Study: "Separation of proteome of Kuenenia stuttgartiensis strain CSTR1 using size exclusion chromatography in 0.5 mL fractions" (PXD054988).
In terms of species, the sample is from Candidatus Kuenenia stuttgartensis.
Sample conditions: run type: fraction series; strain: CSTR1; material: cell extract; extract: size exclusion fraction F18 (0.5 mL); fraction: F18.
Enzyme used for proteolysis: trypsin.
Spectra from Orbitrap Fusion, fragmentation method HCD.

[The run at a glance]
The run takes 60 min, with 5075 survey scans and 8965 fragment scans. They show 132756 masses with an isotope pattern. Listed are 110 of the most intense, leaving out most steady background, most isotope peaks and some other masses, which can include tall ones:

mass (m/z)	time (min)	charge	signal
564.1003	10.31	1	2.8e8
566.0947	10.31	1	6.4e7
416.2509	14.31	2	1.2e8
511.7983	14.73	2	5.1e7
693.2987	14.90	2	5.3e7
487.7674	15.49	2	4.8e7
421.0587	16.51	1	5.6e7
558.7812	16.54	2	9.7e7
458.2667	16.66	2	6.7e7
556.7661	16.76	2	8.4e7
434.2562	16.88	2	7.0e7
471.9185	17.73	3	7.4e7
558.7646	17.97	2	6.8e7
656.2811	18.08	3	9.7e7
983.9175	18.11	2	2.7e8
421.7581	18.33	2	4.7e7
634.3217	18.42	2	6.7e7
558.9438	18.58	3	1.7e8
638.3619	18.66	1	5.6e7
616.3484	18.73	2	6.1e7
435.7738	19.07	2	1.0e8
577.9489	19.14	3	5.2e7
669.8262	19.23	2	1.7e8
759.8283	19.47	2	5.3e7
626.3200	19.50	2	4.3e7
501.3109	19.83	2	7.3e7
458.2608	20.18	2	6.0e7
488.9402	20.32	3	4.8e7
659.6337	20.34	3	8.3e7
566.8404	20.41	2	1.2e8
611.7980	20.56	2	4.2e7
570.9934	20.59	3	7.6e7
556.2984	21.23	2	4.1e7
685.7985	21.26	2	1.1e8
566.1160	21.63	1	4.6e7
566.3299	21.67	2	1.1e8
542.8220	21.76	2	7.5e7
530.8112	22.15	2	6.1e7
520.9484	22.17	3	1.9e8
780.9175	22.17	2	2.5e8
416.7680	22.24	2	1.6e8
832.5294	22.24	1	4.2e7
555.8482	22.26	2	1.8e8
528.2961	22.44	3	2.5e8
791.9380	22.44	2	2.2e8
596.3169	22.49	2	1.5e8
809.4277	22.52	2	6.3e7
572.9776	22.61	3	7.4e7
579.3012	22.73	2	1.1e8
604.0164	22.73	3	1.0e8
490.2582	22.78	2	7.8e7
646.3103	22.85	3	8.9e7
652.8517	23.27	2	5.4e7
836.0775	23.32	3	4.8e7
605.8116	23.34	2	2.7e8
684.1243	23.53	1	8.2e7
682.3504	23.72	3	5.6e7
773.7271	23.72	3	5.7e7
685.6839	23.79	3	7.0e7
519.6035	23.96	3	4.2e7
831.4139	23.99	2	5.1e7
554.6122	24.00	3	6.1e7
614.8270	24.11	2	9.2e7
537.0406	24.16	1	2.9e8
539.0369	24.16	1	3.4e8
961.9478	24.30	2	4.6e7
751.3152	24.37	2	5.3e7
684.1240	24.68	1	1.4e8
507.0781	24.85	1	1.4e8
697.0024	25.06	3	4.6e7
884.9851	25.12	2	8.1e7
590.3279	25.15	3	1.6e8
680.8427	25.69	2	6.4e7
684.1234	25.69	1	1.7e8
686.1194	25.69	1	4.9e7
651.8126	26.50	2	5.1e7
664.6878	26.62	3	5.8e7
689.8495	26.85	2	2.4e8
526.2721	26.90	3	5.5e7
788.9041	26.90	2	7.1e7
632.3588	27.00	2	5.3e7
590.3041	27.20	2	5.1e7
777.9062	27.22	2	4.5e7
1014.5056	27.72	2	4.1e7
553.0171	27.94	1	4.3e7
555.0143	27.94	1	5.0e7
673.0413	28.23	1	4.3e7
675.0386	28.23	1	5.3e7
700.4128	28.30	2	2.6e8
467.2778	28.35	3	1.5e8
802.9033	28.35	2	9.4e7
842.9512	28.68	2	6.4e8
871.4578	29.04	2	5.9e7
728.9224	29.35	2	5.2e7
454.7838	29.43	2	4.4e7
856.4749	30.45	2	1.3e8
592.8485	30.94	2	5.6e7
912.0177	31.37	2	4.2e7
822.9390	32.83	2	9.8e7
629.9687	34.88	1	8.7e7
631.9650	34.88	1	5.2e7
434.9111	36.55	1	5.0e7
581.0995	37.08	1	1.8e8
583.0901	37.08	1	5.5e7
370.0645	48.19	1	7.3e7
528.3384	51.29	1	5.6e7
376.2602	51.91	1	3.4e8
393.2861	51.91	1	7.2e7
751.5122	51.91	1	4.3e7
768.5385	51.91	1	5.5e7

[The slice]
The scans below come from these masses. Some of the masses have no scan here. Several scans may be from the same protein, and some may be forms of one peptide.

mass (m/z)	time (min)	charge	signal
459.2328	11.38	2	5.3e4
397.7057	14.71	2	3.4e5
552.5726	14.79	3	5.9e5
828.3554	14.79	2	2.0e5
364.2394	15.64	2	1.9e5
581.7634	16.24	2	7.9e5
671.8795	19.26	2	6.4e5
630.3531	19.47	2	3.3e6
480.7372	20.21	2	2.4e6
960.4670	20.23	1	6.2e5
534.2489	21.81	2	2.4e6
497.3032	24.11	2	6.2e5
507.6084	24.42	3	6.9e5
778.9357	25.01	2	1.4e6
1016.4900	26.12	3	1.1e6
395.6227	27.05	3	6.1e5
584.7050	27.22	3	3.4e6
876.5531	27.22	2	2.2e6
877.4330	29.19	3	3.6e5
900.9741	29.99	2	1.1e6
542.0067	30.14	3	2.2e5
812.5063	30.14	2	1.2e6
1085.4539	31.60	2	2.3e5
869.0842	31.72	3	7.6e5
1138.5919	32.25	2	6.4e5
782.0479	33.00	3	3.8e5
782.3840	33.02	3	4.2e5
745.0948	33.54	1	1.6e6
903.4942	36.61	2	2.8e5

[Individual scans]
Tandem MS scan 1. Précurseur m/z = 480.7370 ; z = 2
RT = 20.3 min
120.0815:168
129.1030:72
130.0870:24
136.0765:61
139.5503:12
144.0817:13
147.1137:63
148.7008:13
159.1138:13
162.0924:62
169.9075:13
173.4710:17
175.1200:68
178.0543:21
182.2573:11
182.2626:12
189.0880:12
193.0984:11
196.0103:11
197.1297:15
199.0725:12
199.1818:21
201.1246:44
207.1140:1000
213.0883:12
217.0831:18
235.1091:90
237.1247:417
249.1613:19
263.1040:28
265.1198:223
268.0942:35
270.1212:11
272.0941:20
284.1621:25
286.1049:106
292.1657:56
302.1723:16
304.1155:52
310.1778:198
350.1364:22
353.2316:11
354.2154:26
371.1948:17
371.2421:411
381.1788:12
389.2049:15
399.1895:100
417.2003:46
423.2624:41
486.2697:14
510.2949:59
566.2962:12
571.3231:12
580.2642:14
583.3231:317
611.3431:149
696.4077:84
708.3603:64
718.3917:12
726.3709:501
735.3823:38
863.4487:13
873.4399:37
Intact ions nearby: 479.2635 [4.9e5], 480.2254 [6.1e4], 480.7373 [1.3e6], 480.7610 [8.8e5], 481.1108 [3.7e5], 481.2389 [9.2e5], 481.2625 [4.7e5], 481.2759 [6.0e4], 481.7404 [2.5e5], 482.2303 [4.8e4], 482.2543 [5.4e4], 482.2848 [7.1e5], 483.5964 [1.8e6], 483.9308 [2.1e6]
Peptide: SFDTSLYK, probability 99%
Explained peaks:
m/z 120.0815: imm. F
m/z 129.1030: y1-18
m/z 130.0870: y1-17
m/z 136.0765: imm. Y
m/z 147.1137: y1
m/z 189.0880: TS internal
m/z 199.0725: DT-18 internal
m/z 201.1246: SL internal
m/z 207.1140: a2
m/z 217.0831: DT internal
m/z 235.1091: b2
m/z 263.1040: FD internal
m/z 284.1621: TSL-18 internal
m/z 286.1049: DTS-18 internal
m/z 292.1657: y2-18
m/z 302.1723: TSL internal
m/z 304.1155: DTS internal
m/z 310.1778: y2
m/z 350.1364: b3
m/z 417.2003: DTSL internal
m/z 423.2624: y3
m/z 510.2949: y4
m/z 611.3431: y5
m/z 708.3603: y6-18
m/z 726.3709: y6
m/z 873.4399: y7

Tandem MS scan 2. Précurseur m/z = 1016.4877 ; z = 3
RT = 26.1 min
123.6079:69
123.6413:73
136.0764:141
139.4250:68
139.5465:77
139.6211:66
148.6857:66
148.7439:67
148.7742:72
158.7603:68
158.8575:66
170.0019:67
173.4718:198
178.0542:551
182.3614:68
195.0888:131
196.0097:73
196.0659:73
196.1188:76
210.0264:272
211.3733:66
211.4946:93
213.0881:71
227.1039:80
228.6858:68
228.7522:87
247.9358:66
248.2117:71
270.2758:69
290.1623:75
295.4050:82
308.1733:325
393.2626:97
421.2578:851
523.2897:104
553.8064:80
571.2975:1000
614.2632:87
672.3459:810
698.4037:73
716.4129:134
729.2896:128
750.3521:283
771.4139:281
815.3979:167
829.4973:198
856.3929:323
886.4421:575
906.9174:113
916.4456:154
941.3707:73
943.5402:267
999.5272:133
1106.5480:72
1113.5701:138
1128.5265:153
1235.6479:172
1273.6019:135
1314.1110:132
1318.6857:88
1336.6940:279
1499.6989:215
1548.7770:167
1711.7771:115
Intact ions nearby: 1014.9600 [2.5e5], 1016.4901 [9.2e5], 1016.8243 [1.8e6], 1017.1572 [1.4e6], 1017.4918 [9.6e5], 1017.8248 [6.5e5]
Peptide: HGIIPPTINYETPDPEC[Carbamidomethyl]NLDVTPNNAR, probability 99%
Explained peaks:
m/z 136.0764: imm. Y
m/z 195.0888: b2
m/z 213.0881: PD internal
m/z 227.1039: PE internal
m/z 290.1623: b3-18
m/z 308.1733: b3
m/z 393.2626: a4
m/z 421.2578: b4
m/z 523.2897: PPTIN internal
m/z 553.8064: b10^2
m/z 571.2975: y5
m/z 614.2632: PEC[Carbamidomethyl]NL internal
m/z 672.3459: y6
m/z 698.4037: b7-18
m/z 716.4129: b7
m/z 729.2896: PEC[Carbamidomethyl]NLD internal
m/z 750.3521: y13^2
m/z 771.4139: y7
m/z 829.4973: b8
m/z 856.3929: y15^2
m/z 886.4421: y8
m/z 906.9174: y16^2
m/z 943.5402: b9
m/z 999.5272: y9
m/z 1113.5701: y10
m/z 1235.6479: b11
m/z 1273.6019: y11
m/z 1314.1110: y23^2
m/z 1318.6857: b12-18
m/z 1336.6940: b12
m/z 1499.6989: y13
m/z 1548.7770: b14
m/z 1711.7771: y15

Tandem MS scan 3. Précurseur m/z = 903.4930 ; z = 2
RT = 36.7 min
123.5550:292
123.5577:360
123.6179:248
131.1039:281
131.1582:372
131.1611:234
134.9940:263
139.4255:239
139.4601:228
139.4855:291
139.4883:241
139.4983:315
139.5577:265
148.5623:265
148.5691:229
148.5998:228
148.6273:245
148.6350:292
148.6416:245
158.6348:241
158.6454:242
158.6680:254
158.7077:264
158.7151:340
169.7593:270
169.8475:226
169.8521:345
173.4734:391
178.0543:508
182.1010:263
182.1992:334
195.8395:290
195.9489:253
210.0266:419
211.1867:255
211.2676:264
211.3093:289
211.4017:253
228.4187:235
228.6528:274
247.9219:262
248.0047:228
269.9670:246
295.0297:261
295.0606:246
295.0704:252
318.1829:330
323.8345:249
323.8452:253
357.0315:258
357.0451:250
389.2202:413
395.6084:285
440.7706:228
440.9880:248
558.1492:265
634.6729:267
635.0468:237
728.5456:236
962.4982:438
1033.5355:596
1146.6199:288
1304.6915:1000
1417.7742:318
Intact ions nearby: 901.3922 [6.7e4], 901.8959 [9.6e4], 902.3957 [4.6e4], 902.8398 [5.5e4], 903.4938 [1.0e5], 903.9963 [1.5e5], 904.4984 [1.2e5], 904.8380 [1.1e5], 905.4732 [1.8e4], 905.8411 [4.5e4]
Peptide: FGIAIGTLAAELTPFER, probability 90%
Explained peaks:
m/z 318.1829: b3
m/z 389.2202: b4
m/z 962.4982: y8
m/z 1033.5355: y9
m/z 1146.6199: y10
m/z 1304.6915: y12
m/z 1417.7742: y13

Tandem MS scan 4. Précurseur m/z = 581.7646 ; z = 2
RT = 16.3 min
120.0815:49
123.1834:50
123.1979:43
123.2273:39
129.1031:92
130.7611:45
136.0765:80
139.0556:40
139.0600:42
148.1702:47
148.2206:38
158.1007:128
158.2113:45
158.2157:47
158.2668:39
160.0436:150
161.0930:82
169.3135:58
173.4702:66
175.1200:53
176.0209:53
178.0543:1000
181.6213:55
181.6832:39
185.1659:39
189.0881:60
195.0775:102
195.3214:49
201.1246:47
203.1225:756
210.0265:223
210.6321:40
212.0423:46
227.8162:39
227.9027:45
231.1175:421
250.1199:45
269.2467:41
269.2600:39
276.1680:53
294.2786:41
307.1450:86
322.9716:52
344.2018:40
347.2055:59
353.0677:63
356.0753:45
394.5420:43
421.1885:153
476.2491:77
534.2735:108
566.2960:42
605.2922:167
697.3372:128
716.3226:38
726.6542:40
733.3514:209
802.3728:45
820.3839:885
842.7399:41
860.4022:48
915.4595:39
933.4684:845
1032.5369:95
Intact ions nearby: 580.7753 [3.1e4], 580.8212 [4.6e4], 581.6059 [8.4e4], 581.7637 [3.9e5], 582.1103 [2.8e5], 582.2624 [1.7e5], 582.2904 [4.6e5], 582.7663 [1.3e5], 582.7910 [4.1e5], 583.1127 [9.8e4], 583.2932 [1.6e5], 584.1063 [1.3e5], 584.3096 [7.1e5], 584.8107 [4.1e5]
Peptide: TSNYYINC[Carbamidomethyl]K, probability 90%
Explained peaks:
m/z 129.1031: y1-18
m/z 136.0765: imm. Y
m/z 161.0930: a2
m/z 189.0881: b2
m/z 307.1450: y2
m/z 421.1885: y3
m/z 534.2735: y4
m/z 697.3372: y5
m/z 860.4022: y6

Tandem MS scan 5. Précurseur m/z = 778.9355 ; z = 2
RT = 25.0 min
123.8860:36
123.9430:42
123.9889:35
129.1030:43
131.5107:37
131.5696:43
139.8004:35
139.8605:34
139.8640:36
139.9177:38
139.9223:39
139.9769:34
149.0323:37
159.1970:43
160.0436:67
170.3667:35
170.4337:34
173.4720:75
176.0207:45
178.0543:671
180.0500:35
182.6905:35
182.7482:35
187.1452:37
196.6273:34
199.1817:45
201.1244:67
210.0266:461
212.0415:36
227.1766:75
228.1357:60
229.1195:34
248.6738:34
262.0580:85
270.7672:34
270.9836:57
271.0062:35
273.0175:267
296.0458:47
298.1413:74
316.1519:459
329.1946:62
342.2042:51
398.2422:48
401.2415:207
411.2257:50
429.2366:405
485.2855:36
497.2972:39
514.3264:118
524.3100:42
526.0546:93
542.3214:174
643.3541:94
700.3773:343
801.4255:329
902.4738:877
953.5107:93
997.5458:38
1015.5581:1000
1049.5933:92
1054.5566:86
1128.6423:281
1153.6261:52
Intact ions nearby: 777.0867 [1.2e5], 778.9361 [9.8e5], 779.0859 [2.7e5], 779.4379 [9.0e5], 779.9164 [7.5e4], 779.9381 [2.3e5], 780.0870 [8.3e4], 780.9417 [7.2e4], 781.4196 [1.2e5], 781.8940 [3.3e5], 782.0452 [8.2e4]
Peptide: LSDLIITTGGTGVGPR, probability 99%
Explained peaks:
m/z 199.1817: LI-28 internal
m/z 201.1244: b2
m/z 227.1766: LI internal
m/z 229.1195: DL internal
m/z 298.1413: b3-18
m/z 316.1519: b3
m/z 329.1946: y3
m/z 342.2042: DLI internal
m/z 401.2415: a4
m/z 411.2257: b4-18
m/z 429.2366: b4
m/z 485.2855: y5
m/z 514.3264: a5
m/z 524.3100: b5-18
m/z 542.3214: b5
m/z 643.3541: y7
m/z 700.3773: y8
m/z 801.4255: y9
m/z 902.4738: y10
m/z 997.5458: y11-18
m/z 1015.5581: y11
m/z 1128.6423: y12

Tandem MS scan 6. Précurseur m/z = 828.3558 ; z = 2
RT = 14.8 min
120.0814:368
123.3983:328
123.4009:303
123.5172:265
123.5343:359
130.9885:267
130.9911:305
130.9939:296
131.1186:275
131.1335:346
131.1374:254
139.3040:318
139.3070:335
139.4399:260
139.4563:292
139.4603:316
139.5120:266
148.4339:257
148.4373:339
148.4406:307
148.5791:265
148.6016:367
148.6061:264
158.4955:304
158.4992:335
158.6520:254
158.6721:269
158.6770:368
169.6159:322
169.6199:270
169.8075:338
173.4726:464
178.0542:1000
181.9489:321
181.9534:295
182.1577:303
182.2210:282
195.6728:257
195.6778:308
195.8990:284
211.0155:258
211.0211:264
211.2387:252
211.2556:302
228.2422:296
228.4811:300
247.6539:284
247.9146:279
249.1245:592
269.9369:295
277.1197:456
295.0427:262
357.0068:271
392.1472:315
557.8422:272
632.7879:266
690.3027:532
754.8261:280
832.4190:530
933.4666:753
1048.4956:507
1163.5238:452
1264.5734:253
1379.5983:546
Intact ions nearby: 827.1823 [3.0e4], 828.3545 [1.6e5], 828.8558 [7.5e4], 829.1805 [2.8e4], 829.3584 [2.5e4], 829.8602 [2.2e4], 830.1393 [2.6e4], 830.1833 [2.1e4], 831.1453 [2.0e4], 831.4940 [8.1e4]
Peptide: FEDTDDTGEEDRVK, probability 99%
Explained peaks:
m/z 120.0814: imm. F
m/z 249.1245: a2
m/z 277.1197: b2
m/z 392.1472: b3
m/z 632.7879: y11^2
m/z 690.3027: y12^2
m/z 754.8261: y13^2
m/z 832.4190: y7
m/z 933.4666: y8
m/z 1048.4956: y9
m/z 1163.5238: y10
m/z 1264.5734: y11
m/z 1379.5983: y12

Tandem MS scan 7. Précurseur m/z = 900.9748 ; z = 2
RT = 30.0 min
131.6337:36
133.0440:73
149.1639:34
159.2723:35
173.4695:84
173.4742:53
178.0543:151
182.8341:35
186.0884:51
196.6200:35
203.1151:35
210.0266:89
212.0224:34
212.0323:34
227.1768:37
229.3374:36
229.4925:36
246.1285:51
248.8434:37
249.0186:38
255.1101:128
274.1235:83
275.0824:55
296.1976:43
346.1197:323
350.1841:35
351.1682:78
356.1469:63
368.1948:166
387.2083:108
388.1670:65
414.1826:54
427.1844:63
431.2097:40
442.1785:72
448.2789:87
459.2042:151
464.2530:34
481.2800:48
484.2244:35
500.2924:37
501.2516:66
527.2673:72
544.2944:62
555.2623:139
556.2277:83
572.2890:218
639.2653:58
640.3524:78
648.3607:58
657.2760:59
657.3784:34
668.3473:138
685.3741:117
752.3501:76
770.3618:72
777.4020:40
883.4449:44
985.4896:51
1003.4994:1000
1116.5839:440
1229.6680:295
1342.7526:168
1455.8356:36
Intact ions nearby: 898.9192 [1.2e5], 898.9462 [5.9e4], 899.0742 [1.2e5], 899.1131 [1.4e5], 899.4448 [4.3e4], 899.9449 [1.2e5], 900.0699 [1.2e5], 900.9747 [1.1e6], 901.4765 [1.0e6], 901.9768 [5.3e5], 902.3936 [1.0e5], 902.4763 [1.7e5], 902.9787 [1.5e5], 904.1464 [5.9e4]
Peptide: ANC[Carbamidomethyl]LLIIPEEAETLSK, probability 99%
Explained peaks:
m/z 133.0440: imm. C(cam)
m/z 186.0884: b2
m/z 227.1768: LL internal
m/z 246.1285: C[Carbamidomethyl]L-28 internal
m/z 274.1235: C[Carbamidomethyl]L internal
m/z 275.0824: NC[Carbamidomethyl] internal
m/z 346.1197: b3
m/z 356.1469: PEE internal
m/z 387.2083: C[Carbamidomethyl]LL internal
m/z 388.1670: NC[Carbamidomethyl]L internal
m/z 427.1844: PEEA internal
m/z 431.2097: a4
m/z 442.1785: b4-17
m/z 448.2789: y4
m/z 459.2042: b4
m/z 500.2924: C[Carbamidomethyl]LLI internal
m/z 501.2516: NC[Carbamidomethyl]LL internal
m/z 544.2944: a5
m/z 555.2623: b5-17
m/z 556.2277: PEEAE internal
m/z 572.2890: b5
m/z 648.3607: y6
m/z 657.2760: PEEAET internal
m/z 657.3784: a6
m/z 668.3473: b6-17
m/z 685.3741: b6
m/z 777.4020: y7
m/z 985.4896: y9-18
m/z 1003.4994: y9
m/z 1116.5839: y10
m/z 1229.6680: y11
m/z 1342.7526: y12
m/z 1455.8356: y13

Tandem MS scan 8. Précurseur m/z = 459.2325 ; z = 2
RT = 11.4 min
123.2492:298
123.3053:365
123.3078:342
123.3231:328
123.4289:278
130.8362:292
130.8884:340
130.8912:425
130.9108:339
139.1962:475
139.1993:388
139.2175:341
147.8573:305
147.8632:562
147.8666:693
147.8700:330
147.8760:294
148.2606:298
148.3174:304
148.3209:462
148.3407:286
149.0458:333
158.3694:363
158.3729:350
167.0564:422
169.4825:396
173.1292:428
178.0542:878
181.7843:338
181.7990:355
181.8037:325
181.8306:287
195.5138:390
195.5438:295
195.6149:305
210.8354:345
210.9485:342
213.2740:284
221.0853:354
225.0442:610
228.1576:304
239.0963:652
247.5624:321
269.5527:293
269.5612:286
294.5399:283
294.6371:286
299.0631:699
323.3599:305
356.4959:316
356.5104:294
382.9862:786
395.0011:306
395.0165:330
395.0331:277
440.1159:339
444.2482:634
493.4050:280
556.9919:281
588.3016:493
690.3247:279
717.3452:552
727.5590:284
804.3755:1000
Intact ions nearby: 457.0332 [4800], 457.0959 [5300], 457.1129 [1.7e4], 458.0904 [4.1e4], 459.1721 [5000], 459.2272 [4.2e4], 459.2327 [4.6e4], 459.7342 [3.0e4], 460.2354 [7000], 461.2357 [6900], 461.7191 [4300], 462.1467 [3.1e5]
Peptide: LSEGSPAEK, probability 90%
Explained peaks:
m/z 173.1292: a2
m/z 444.2482: y4
m/z 588.3016: y6
m/z 717.3452: y7
m/z 804.3755: y8

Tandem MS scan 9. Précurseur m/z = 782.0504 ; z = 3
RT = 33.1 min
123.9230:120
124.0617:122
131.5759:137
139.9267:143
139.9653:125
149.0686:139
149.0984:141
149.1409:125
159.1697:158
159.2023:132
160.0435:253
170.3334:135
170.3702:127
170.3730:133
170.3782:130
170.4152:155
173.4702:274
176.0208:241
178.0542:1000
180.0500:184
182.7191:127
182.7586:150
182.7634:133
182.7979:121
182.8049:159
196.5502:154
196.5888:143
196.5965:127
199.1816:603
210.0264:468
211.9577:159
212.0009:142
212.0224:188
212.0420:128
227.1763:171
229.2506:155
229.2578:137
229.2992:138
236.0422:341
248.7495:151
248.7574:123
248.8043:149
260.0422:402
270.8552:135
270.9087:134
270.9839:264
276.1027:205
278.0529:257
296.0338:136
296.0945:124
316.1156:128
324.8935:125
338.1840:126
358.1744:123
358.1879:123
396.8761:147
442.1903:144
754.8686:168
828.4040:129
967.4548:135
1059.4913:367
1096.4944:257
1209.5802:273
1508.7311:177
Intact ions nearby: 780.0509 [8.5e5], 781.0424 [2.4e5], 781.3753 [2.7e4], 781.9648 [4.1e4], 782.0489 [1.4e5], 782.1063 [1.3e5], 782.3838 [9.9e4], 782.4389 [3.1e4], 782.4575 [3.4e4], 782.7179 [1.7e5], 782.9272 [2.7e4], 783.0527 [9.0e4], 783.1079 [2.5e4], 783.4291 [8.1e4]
Peptide: LIGEEFFGEIIEEENKEYR, probability 90%
Explained peaks:
m/z 199.1816: a2
m/z 227.1763: b2
m/z 338.1840: y2
m/z 754.8686: y12^2
m/z 828.4040: y13^2
m/z 967.4548: y7
m/z 1059.4913: y17^2
m/z 1096.4944: y8
m/z 1209.5802: y9
m/z 1508.7311: y12

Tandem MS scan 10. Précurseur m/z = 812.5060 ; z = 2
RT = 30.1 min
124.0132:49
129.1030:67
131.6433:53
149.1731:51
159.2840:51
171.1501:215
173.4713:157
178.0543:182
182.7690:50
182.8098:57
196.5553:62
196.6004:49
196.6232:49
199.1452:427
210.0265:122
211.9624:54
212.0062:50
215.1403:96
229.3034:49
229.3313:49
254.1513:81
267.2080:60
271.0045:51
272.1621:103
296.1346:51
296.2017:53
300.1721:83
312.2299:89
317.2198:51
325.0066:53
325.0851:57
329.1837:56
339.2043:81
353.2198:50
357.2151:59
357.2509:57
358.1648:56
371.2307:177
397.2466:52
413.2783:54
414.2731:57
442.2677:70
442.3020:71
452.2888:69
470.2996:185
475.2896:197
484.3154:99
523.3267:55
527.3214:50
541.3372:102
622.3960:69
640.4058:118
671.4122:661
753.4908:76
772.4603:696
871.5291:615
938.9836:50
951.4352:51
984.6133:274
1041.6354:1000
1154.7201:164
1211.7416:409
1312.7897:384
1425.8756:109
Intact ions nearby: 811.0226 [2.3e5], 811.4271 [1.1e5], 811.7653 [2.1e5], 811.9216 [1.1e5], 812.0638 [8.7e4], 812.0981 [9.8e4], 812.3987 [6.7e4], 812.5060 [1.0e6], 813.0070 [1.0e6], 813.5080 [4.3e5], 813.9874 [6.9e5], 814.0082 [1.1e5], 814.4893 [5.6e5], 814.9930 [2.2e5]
Peptide: VVITGLGLVTPVGTGLK, probability 99%
Explained peaks:
m/z 129.1030: y1-18
m/z 171.1501: a2
m/z 199.1452: b2
m/z 215.1403: IT internal
m/z 254.1513: PVG internal
m/z 272.1621: ITG internal
m/z 312.2299: b3
m/z 317.2198: y3
m/z 329.1837: TGLG internal
m/z 371.2307: VITG internal
m/z 397.2466: VTPV internal
m/z 413.2783: b4
m/z 442.3020: a5
m/z 452.2888: b5-18
m/z 470.2996: b5
m/z 475.2896: y5
m/z 622.3960: b7-18
m/z 640.4058: b7
m/z 671.4122: y7
m/z 753.4908: b8
m/z 772.4603: y8
m/z 871.5291: y9
m/z 984.6133: y10
m/z 1041.6354: y11
m/z 1154.7201: y12
m/z 1211.7416: y13
m/z 1312.7897: y14
m/z 1425.8756: y15

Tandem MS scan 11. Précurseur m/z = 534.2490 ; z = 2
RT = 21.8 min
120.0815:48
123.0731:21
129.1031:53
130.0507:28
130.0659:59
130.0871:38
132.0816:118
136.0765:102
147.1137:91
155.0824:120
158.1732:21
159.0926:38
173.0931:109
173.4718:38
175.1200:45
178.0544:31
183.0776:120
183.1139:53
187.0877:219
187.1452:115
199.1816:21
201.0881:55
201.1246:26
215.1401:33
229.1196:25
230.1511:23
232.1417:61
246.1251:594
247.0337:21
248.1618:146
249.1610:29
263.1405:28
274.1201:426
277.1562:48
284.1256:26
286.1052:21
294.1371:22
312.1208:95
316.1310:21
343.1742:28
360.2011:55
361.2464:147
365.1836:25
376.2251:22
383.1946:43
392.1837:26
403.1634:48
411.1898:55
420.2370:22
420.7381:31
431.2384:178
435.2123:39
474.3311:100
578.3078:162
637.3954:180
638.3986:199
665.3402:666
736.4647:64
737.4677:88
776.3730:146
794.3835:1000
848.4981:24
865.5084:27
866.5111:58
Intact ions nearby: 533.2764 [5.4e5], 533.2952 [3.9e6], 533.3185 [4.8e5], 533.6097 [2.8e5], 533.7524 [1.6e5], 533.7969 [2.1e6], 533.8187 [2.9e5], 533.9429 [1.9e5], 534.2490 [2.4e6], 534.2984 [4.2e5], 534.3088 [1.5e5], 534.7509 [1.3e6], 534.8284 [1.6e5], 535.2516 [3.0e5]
Peptide: SWESFAQGR, probability 99%
Explained peaks:
m/z 120.0815: imm. F
m/z 159.0926: imm. W
m/z 175.1200: y1
m/z 232.1417: y2
m/z 246.1251: a2
m/z 274.1201: b2
m/z 316.1310: WE internal
m/z 343.1742: y3-17
m/z 360.2011: y3
m/z 403.1634: b3
m/z 431.2384: y4
m/z 578.3078: y5
m/z 665.3402: y6
m/z 776.3730: y7-18
m/z 794.3835: y7

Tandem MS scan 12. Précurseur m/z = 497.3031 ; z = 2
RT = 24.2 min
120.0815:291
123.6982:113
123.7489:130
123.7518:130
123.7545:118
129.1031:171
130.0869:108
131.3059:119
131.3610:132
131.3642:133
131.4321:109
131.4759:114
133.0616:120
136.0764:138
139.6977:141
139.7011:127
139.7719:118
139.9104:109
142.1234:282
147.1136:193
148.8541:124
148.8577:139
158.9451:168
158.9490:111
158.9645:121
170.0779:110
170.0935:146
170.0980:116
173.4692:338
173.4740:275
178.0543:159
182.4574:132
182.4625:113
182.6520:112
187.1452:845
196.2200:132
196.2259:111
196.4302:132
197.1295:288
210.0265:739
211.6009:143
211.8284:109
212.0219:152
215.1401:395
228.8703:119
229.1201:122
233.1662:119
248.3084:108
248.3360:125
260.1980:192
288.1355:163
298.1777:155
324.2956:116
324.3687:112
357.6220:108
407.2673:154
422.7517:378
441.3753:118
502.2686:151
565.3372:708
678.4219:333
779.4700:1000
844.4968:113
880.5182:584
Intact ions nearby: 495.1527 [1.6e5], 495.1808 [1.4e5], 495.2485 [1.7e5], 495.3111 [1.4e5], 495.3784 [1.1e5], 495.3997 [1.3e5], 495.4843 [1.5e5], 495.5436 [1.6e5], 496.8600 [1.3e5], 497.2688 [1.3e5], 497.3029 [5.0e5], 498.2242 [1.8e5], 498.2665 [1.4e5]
Peptide: ITTIGTFIK, probability 99%
Explained peaks:
m/z 120.0815: imm. F
m/z 129.1031: y1-18
m/z 130.0869: y1-17
m/z 147.1136: y1
m/z 187.1452: a2
m/z 197.1295: b2-18
m/z 215.1401: b2
m/z 260.1980: y2
m/z 298.1777: b3-18
m/z 407.2673: y3
m/z 565.3372: y5
m/z 678.4219: y6
m/z 779.4700: y7
m/z 880.5182: y8

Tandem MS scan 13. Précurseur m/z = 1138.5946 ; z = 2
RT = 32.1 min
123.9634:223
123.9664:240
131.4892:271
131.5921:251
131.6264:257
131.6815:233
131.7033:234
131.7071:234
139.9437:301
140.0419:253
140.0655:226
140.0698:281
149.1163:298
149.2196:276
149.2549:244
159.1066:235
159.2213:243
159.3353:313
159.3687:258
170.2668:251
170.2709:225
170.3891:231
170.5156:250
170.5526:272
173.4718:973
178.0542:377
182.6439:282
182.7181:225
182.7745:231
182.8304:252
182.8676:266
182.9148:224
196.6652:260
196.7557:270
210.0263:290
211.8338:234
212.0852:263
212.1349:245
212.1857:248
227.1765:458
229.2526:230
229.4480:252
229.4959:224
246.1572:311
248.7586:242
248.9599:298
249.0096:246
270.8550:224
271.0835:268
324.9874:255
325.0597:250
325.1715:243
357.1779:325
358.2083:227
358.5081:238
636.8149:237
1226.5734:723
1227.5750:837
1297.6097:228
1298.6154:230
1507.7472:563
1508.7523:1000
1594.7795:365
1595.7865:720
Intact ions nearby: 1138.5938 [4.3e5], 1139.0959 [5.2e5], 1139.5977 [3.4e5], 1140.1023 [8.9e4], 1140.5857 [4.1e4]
Peptide: IIIENVSPLAPTEVYFEDAR, probability 90%
Explained peaks:
m/z 227.1765: b2
m/z 246.1572: y2
m/z 1226.5734: y10
m/z 1227.5750: y10 13C
m/z 1297.6097: y11
m/z 1298.6154: y11 13C
m/z 1507.7472: y13
m/z 1508.7523: y13 13C
m/z 1594.7795: y14

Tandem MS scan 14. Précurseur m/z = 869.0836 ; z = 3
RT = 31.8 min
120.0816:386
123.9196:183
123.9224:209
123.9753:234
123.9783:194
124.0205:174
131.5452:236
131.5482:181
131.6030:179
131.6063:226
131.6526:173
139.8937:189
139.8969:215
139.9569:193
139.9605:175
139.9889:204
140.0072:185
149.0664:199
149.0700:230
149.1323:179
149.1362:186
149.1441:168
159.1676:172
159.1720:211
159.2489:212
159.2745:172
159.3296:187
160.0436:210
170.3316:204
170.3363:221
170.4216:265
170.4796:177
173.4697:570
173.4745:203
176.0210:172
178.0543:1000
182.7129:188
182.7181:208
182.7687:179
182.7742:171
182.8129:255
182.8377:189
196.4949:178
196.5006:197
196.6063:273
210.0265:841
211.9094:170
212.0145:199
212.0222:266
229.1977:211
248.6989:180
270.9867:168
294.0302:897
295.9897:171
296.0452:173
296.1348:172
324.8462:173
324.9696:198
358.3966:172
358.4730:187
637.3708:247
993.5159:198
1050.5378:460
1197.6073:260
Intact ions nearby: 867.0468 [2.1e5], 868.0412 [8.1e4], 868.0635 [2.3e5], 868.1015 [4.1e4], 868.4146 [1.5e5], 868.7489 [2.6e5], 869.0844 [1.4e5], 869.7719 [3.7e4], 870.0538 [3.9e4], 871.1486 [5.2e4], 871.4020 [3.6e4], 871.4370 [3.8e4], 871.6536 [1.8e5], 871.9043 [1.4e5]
Peptide: EANVSC[Carbamidomethyl]IVNNSFAFGGNNATTIFR picked at isotope +2, probability 60%
Explained peaks:
m/z 120.0816: imm. F
m/z 637.3708: y5
m/z 993.5159: y9
m/z 1050.5378: y10
m/z 1197.6073: y11

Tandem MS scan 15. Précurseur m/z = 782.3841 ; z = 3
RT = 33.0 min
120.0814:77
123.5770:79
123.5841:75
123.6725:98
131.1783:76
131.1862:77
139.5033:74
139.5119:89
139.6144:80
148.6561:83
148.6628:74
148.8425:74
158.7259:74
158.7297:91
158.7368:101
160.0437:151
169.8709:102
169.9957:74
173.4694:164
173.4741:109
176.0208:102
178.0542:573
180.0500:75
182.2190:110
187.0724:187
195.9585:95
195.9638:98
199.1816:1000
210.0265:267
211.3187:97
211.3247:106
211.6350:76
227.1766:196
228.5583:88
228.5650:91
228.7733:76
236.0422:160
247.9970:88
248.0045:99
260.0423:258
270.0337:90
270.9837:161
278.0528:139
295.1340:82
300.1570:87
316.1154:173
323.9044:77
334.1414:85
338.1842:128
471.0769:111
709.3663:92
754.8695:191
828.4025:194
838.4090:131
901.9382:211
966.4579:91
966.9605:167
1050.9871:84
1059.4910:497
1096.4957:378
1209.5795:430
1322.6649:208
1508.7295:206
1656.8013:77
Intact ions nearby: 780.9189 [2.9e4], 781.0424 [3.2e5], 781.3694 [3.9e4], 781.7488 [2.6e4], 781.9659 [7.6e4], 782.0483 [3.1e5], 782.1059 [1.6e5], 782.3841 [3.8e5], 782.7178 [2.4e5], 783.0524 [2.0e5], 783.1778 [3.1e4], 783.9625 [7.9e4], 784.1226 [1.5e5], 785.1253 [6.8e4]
Peptide: LIGEEFFGEIIEEENKEYR picked at isotope +1, probability 99%
Explained peaks:
m/z 120.0814: imm. F
m/z 187.0724: GE internal
m/z 199.1816: a2
m/z 227.1766: b2
m/z 300.1570: IGE internal
m/z 316.1154: GEE internal
m/z 334.1414: FGE internal
m/z 338.1842: y2
m/z 709.3663: y5
m/z 754.8695: y12^2
m/z 828.4025: y13^2
m/z 838.4090: y6
m/z 901.9382: y14^2
m/z 966.4579: y15^2
m/z 966.9605: y15^2 13C
m/z 1050.9871: y17-17^2
m/z 1059.4910: y17^2
m/z 1096.4957: y8
m/z 1209.5795: y9
m/z 1322.6649: y10
m/z 1508.7295: y12

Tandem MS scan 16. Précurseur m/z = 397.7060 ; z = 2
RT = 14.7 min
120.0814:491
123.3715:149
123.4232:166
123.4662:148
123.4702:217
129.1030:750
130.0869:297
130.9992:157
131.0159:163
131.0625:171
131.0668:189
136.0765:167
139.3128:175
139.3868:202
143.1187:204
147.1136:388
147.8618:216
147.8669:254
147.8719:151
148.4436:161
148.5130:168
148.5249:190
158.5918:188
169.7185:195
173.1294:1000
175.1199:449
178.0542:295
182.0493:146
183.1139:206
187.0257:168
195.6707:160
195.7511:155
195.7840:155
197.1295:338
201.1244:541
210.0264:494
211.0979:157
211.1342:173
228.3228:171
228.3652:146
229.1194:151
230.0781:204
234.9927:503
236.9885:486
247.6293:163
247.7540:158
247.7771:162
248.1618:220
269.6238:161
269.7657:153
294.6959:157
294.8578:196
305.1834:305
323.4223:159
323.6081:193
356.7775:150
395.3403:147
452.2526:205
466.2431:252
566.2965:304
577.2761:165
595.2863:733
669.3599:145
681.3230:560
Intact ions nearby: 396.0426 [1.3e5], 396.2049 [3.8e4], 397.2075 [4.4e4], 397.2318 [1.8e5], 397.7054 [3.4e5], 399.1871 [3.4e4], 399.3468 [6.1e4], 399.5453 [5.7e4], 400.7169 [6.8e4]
Peptide: LDNFGTK, probability 99%
Explained peaks:
m/z 120.0814: imm. F
m/z 129.1030: y1-18
m/z 130.0869: y1-17
m/z 147.1136: y1
m/z 201.1244: a2
m/z 229.1194: b2
m/z 248.1618: y2
m/z 305.1834: y3
m/z 452.2526: y4
m/z 566.2965: y5
m/z 681.3230: y6

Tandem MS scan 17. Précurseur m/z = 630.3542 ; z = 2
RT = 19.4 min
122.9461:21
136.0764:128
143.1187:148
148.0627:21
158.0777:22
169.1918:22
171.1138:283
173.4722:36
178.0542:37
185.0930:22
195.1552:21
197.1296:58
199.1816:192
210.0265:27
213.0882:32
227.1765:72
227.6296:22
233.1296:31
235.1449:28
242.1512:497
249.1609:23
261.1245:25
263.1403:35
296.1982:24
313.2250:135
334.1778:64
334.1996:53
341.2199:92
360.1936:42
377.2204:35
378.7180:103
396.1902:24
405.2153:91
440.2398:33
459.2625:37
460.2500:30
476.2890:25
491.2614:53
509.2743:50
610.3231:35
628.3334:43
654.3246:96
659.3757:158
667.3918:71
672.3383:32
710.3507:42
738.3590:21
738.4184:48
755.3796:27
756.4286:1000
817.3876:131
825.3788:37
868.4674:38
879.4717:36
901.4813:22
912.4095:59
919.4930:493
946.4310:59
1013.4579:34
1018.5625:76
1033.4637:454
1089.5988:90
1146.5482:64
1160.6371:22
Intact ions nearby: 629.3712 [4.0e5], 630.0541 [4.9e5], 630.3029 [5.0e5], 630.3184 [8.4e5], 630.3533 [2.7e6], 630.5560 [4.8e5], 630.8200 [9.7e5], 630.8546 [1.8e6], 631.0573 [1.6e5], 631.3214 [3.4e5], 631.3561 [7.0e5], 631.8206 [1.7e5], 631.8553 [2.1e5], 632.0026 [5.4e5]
Peptide: VAAVYPPNSITK, probability 99%
Explained peaks:
m/z 136.0764: imm. Y
m/z 143.1187: a2
m/z 171.1138: b2
m/z 233.1296: YP-28 internal
m/z 235.1449: VY-28 internal
m/z 242.1512: b3
m/z 261.1245: YP internal
m/z 263.1403: VY internal
m/z 313.2250: a4
m/z 334.1778: AVY internal
m/z 341.2199: b4
m/z 360.1936: VYP internal
m/z 378.7180: y7^2
m/z 396.1902: PPNS internal
m/z 405.2153: AAVY internal
m/z 460.2500: y8^2
m/z 509.2743: PPNSI internal
m/z 610.3231: PPNSIT internal
m/z 659.3757: y6
m/z 738.4184: y7-18
m/z 756.4286: y7
m/z 901.4813: y8-18
m/z 919.4930: y8
m/z 1018.5625: y9
m/z 1089.5988: y10
m/z 1160.6371: y11

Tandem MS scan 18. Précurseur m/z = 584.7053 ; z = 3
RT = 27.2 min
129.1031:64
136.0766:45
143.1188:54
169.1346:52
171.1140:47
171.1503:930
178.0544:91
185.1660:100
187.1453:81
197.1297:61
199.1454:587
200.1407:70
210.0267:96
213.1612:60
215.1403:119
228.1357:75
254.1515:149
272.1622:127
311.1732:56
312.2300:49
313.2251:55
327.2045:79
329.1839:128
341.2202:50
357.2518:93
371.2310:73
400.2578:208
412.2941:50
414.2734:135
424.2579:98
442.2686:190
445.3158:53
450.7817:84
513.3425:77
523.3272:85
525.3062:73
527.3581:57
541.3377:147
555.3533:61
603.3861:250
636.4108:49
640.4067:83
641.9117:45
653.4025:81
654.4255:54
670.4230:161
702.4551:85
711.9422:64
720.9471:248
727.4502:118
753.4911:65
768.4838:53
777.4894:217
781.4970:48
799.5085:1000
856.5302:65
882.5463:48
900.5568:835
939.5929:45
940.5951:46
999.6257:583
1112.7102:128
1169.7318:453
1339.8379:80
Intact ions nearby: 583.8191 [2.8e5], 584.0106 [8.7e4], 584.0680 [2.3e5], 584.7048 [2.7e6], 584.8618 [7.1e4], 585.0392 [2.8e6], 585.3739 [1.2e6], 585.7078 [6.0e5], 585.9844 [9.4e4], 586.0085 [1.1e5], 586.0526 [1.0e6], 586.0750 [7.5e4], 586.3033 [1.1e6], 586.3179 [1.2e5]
Compared with scan 10, this peptide measures about 128.10 Da heavier. The peaks in common include scan 10's b2, b3, b7 and b8. Moved by the same mass: scan 10's y3 to 445.3158 (y4 here), y5 to 603.3861 (y6 here), y7 to 799.5085 (y8 here), y8 to 900.5568 (y9 here), y9 to 999.6257 (y10 here).
Peptide: VVITGLGLVTPVGTGLKK, probability 99%
Explained peaks:
m/z 129.1031: y1-18
m/z 143.1188: GL-28 internal
m/z 169.1346: PV-28 internal
m/z 171.1140: GL internal
m/z 171.1503: a2
m/z 185.1660: VI-28 internal
m/z 187.1453: IT-28 internal
m/z 197.1297: PV internal
m/z 199.1454: b2
m/z 213.1612: VI internal
m/z 215.1403: IT internal
m/z 228.1357: GLG internal
m/z 254.1515: PVG internal
m/z 272.1622: ITG internal
m/z 312.2300: b3
m/z 329.1839: TGLG internal
m/z 341.2202: GLGL internal
m/z 371.2310: VITG internal
m/z 400.2578: y8^2
m/z 442.2686: y9-17^2
m/z 445.3158: y4
m/z 450.7817: y9^2
m/z 525.3062: PVGTGL internal
m/z 603.3861: y6
m/z 640.4067: b7
m/z 641.9117: y13^2
m/z 670.4230: y14^2
m/z 702.4551: y7
m/z 711.9422: y15-18^2
m/z 720.9471: y15^2
m/z 753.4911: b8
m/z 768.4838: y16-18^2
m/z 777.4894: y16^2
m/z 781.4970: y8-18
m/z 799.5085: y8
m/z 882.5463: y9-18
m/z 900.5568: y9
m/z 999.6257: y10
m/z 1112.7102: y11
m/z 1169.7318: y12
m/z 1339.8379: y14

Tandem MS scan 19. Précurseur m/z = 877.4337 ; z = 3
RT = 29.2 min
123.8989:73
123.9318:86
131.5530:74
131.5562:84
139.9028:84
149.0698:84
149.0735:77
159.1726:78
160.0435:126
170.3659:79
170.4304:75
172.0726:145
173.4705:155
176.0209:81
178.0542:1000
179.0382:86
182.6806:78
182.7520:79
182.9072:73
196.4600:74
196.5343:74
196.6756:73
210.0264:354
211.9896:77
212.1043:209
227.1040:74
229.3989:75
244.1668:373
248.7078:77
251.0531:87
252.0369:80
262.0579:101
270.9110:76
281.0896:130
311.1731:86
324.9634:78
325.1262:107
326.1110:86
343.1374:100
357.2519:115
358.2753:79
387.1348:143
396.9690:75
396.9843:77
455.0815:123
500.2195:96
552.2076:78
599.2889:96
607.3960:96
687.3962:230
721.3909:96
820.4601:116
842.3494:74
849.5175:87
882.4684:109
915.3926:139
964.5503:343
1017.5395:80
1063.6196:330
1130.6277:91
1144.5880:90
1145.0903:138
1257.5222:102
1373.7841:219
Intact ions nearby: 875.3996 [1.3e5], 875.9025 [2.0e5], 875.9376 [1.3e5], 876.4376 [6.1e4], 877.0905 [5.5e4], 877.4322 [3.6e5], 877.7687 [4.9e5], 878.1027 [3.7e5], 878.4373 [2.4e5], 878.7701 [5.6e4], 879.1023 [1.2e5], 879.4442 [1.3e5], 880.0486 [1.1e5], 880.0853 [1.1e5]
Peptide: GNGNPEC[Carbamidomethyl]IVNSDPNVVDLEHILPK, probability 90%
Explained peaks:
m/z 172.0726: b2
m/z 244.1668: y2
m/z 311.1731: PNV internal
m/z 325.1262: b4-18
m/z 326.1110: b4-17
m/z 343.1374: b4
m/z 357.2519: y3
m/z 387.1348: PEC[Carbamidomethyl] internal
m/z 500.2195: PEC[Carbamidomethyl]I internal
m/z 552.2076: b6-17
m/z 599.2889: PEC[Carbamidomethyl]IV internal
m/z 607.3960: y5
m/z 687.3962: y12^2
m/z 842.3494: b8
m/z 849.5175: y7
m/z 964.5503: y8
m/z 1063.6196: y9
m/z 1144.5880: y20^2
m/z 1145.0903: y20^2 13C
m/z 1257.5222: b12
m/z 1373.7841: y12

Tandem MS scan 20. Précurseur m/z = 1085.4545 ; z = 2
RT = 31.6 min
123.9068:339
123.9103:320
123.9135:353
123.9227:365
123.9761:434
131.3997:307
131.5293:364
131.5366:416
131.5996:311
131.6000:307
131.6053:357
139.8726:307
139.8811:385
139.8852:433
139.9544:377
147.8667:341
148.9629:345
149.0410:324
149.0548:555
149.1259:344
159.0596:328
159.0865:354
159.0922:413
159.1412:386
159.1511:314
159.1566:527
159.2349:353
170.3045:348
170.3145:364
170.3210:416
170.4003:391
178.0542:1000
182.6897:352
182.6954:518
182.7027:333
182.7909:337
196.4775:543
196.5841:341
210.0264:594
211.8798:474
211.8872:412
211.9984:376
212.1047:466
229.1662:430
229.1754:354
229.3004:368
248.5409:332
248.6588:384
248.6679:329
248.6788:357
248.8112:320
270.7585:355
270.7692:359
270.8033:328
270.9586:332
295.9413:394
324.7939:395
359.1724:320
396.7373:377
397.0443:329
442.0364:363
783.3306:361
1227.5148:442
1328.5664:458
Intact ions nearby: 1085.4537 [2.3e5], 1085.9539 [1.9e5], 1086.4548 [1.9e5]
Peptide: [Gln->pyro-Glu]-QGEWPNFTSEEVDEYSNR, probability 60%
Explained peaks:
m/z 159.0922: imm. W
m/z 359.1724: y3-17
m/z 783.3306: y6
m/z 1227.5148: y10
m/z 1328.5664: y11

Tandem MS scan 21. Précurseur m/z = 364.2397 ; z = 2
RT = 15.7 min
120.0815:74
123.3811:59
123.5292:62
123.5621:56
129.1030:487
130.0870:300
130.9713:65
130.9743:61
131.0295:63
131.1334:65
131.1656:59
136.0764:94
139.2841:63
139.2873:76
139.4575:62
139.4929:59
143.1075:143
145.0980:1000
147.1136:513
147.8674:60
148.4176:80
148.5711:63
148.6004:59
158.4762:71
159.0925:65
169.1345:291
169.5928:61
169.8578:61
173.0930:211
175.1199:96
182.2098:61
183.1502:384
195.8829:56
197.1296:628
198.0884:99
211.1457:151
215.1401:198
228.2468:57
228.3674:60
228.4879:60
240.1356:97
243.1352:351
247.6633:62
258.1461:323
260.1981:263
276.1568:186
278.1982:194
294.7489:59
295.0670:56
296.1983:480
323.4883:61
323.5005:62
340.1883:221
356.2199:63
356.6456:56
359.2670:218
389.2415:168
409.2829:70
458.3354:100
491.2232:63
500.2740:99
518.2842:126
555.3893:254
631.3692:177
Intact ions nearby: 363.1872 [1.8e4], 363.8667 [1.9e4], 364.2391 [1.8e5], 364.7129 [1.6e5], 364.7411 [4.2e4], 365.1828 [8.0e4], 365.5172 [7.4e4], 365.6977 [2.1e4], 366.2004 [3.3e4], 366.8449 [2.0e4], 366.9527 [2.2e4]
Peptide: TAPVVLK, probability 98%
Explained peaks:
m/z 129.1030: y1-18
m/z 130.0870: y1-17
m/z 145.0980: a2
m/z 147.1136: y1
m/z 173.0930: b2
m/z 260.1981: y2
m/z 278.1982: y5^2
m/z 296.1983: PVV internal
m/z 359.2670: y3
m/z 409.2829: PVVL internal
m/z 458.3354: y4
m/z 555.3893: y5

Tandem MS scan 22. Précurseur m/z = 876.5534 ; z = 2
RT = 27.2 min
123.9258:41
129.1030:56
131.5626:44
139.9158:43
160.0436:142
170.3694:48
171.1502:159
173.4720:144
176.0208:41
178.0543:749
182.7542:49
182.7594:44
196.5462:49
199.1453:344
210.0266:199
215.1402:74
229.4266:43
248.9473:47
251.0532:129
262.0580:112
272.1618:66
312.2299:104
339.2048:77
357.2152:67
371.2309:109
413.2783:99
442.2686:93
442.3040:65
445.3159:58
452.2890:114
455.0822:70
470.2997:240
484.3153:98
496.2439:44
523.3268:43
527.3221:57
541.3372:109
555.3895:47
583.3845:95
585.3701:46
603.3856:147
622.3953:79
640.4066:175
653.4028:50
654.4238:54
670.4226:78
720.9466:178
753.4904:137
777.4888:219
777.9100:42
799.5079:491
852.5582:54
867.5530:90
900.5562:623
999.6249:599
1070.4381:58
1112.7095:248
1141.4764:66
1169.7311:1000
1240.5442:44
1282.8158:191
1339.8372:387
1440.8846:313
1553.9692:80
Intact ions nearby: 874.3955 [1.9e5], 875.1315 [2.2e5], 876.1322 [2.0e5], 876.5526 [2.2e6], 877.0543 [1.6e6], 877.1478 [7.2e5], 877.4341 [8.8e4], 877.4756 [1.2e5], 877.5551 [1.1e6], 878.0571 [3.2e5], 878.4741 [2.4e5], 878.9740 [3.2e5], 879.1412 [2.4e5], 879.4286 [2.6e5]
The same neutral mass as scan 18, in a different charge state and at about the same time. Shared peaks include that scan's y9, y10, y11, y12, y14, y14^2, y15^2 and y16^2.
Peptide: VVITGLGLVTPVGTGLKK, probability 99%
Explained peaks:
m/z 129.1030: y1-18
m/z 171.1502: a2
m/z 199.1453: b2
m/z 215.1402: IT internal
m/z 272.1618: ITG internal
m/z 312.2299: b3
m/z 371.2309: VITG internal
m/z 413.2783: b4
m/z 442.2686: y9-17^2
m/z 442.3040: a5
m/z 445.3159: y4
m/z 452.2890: b5-18
m/z 470.2997: b5
m/z 555.3895: a6
m/z 583.3845: b6
m/z 585.3701: y12^2
m/z 603.3856: y6
m/z 622.3953: b7-18
m/z 640.4066: b7
m/z 670.4226: y14^2
m/z 720.9466: y15^2
m/z 753.4904: b8
m/z 777.4888: y16^2
m/z 799.5079: y8
m/z 852.5582: b9
m/z 867.5530: p-18^2
m/z 900.5562: y9
m/z 999.6249: y10
m/z 1112.7095: y11
m/z 1169.7311: y12
m/z 1282.8158: y13
m/z 1339.8372: y14
m/z 1440.8846: y15
m/z 1553.9692: y16

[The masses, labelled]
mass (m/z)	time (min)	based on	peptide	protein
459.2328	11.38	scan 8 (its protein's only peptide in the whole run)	LSEGSPAEK	PDZ domain-containing protein (Q1Q6F8) (rests on one peptide)
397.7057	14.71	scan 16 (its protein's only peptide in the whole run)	LDNFGTK	mvk (rests on one peptide)
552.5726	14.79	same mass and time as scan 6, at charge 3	FEDTDDTGEEDRVK	moeA
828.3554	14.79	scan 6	FEDTDDTGEEDRVK	moeA
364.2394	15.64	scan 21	TAPVVLK	moeA
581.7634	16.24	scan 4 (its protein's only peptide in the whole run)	TSNYYINC[Carbamidomethyl]K	PyrE (rests on one peptide)
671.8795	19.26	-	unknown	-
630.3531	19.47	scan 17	VAAVYPPNSITK	3-oxoacyl-(Acyl-carrier-protein) synthase, KASII (A0A2C9CK76)
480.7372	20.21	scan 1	SFDTSLYK	3-oxoacyl-(Acyl-carrier-protein) synthase, KASII (A0A2C9CK76)
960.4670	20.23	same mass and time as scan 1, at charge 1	SFDTSLYK	3-oxoacyl-(Acyl-carrier-protein) synthase, KASII (A0A2C9CK76)
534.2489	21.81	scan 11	SWESFAQGR	3-oxoacyl-(Acyl-carrier-protein) synthase, KASII (A0A2C9CK76)
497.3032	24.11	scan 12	ITTIGTFIK	Response regulatory domain-containing protein (Q1PXM3)
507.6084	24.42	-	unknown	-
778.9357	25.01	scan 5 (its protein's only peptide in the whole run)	LSDLIITTGGTGVGPR	moaB (rests on one peptide)
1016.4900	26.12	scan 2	HGIIPPTINYETPDPEC[Carbamidomethyl]NLDVTPNNAR	3-oxoacyl-(Acyl-carrier-protein) synthase, KASII (A0A2C9CK76)
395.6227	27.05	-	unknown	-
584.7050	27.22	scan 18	VVITGLGLVTPVGTGLKK	3-oxoacyl-(Acyl-carrier-protein) synthase, KASII (A0A2C9CK76)
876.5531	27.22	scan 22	VVITGLGLVTPVGTGLKK	3-oxoacyl-(Acyl-carrier-protein) synthase, KASII (A0A2C9CK76)
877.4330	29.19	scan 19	GNGNPEC[Carbamidomethyl]IVNSDPNVVDLEHILPK	DUF262 domain-containing protein (A0A2C9CCS8)
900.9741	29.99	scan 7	ANC[Carbamidomethyl]LLIIPEEAETLSK	moeA
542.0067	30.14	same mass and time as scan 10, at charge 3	VVITGLGLVTPVGTGLK	3-oxoacyl-(Acyl-carrier-protein) synthase, KASII (A0A2C9CK76)
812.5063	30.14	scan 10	VVITGLGLVTPVGTGLK	3-oxoacyl-(Acyl-carrier-protein) synthase, KASII (A0A2C9CK76)
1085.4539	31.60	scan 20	[Gln->pyro-Glu]-QGEWPNFTSEEVDEYSNR (uncertain)	DUF262 domain-containing protein (A0A2C9CCS8), if the peptide is right
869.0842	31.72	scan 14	EANVSC[Carbamidomethyl]IVNNSFAFGGNNATTIFR picked at isotope +2 (uncertain)	3-oxoacyl-(Acyl-carrier-protein) synthase, KASII (A0A2C9CK76), if the peptide is right
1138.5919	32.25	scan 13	IIIENVSPLAPTEVYFEDAR	moeA
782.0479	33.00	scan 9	LIGEEFFGEIIEEENKEYR	Response regulatory domain-containing protein (Q1PXM3)
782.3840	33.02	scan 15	LIGEEFFGEIIEEENKEYR picked at isotope +1	Response regulatory domain-containing protein (Q1PXM3)
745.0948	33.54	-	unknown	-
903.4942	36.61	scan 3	FGIAIGTLAAELTPFER	3-oxoacyl-(Acyl-carrier-protein) synthase, KASII (A0A2C9CK76)

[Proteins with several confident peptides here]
- Scans 1, 2, 3, 10, 11, 17, 18 and 22: 7 peptides of 3-oxoacyl-(Acyl-carrier-protein) synthase, KASII (fabF_4, A0A2C9CK76, Kuenenia stuttgartiensis). These scans cover residues 4-30, 38-45, 98-114, 131-142 and 350-376 of its 403 residues. Scan 14 may belong here too.
- Scans 6, 7, 13 and 21: 4 peptides of Molybdopterin molybdenumtransferase (moeA, Q1PZY9, Kuenenia stuttgartiensis). These scans cover residues 10-29, 63-69, 108-121 and 374-389 of its 402 residues.
- Scans 9, 12 and 15: 2 peptides of Response regulatory domain-containing protein (KsCSTR_41500, Q1PXM3, Kuenenia stuttgartiensis). These scans cover residues 49-57 and 194-212 of its 340 residues.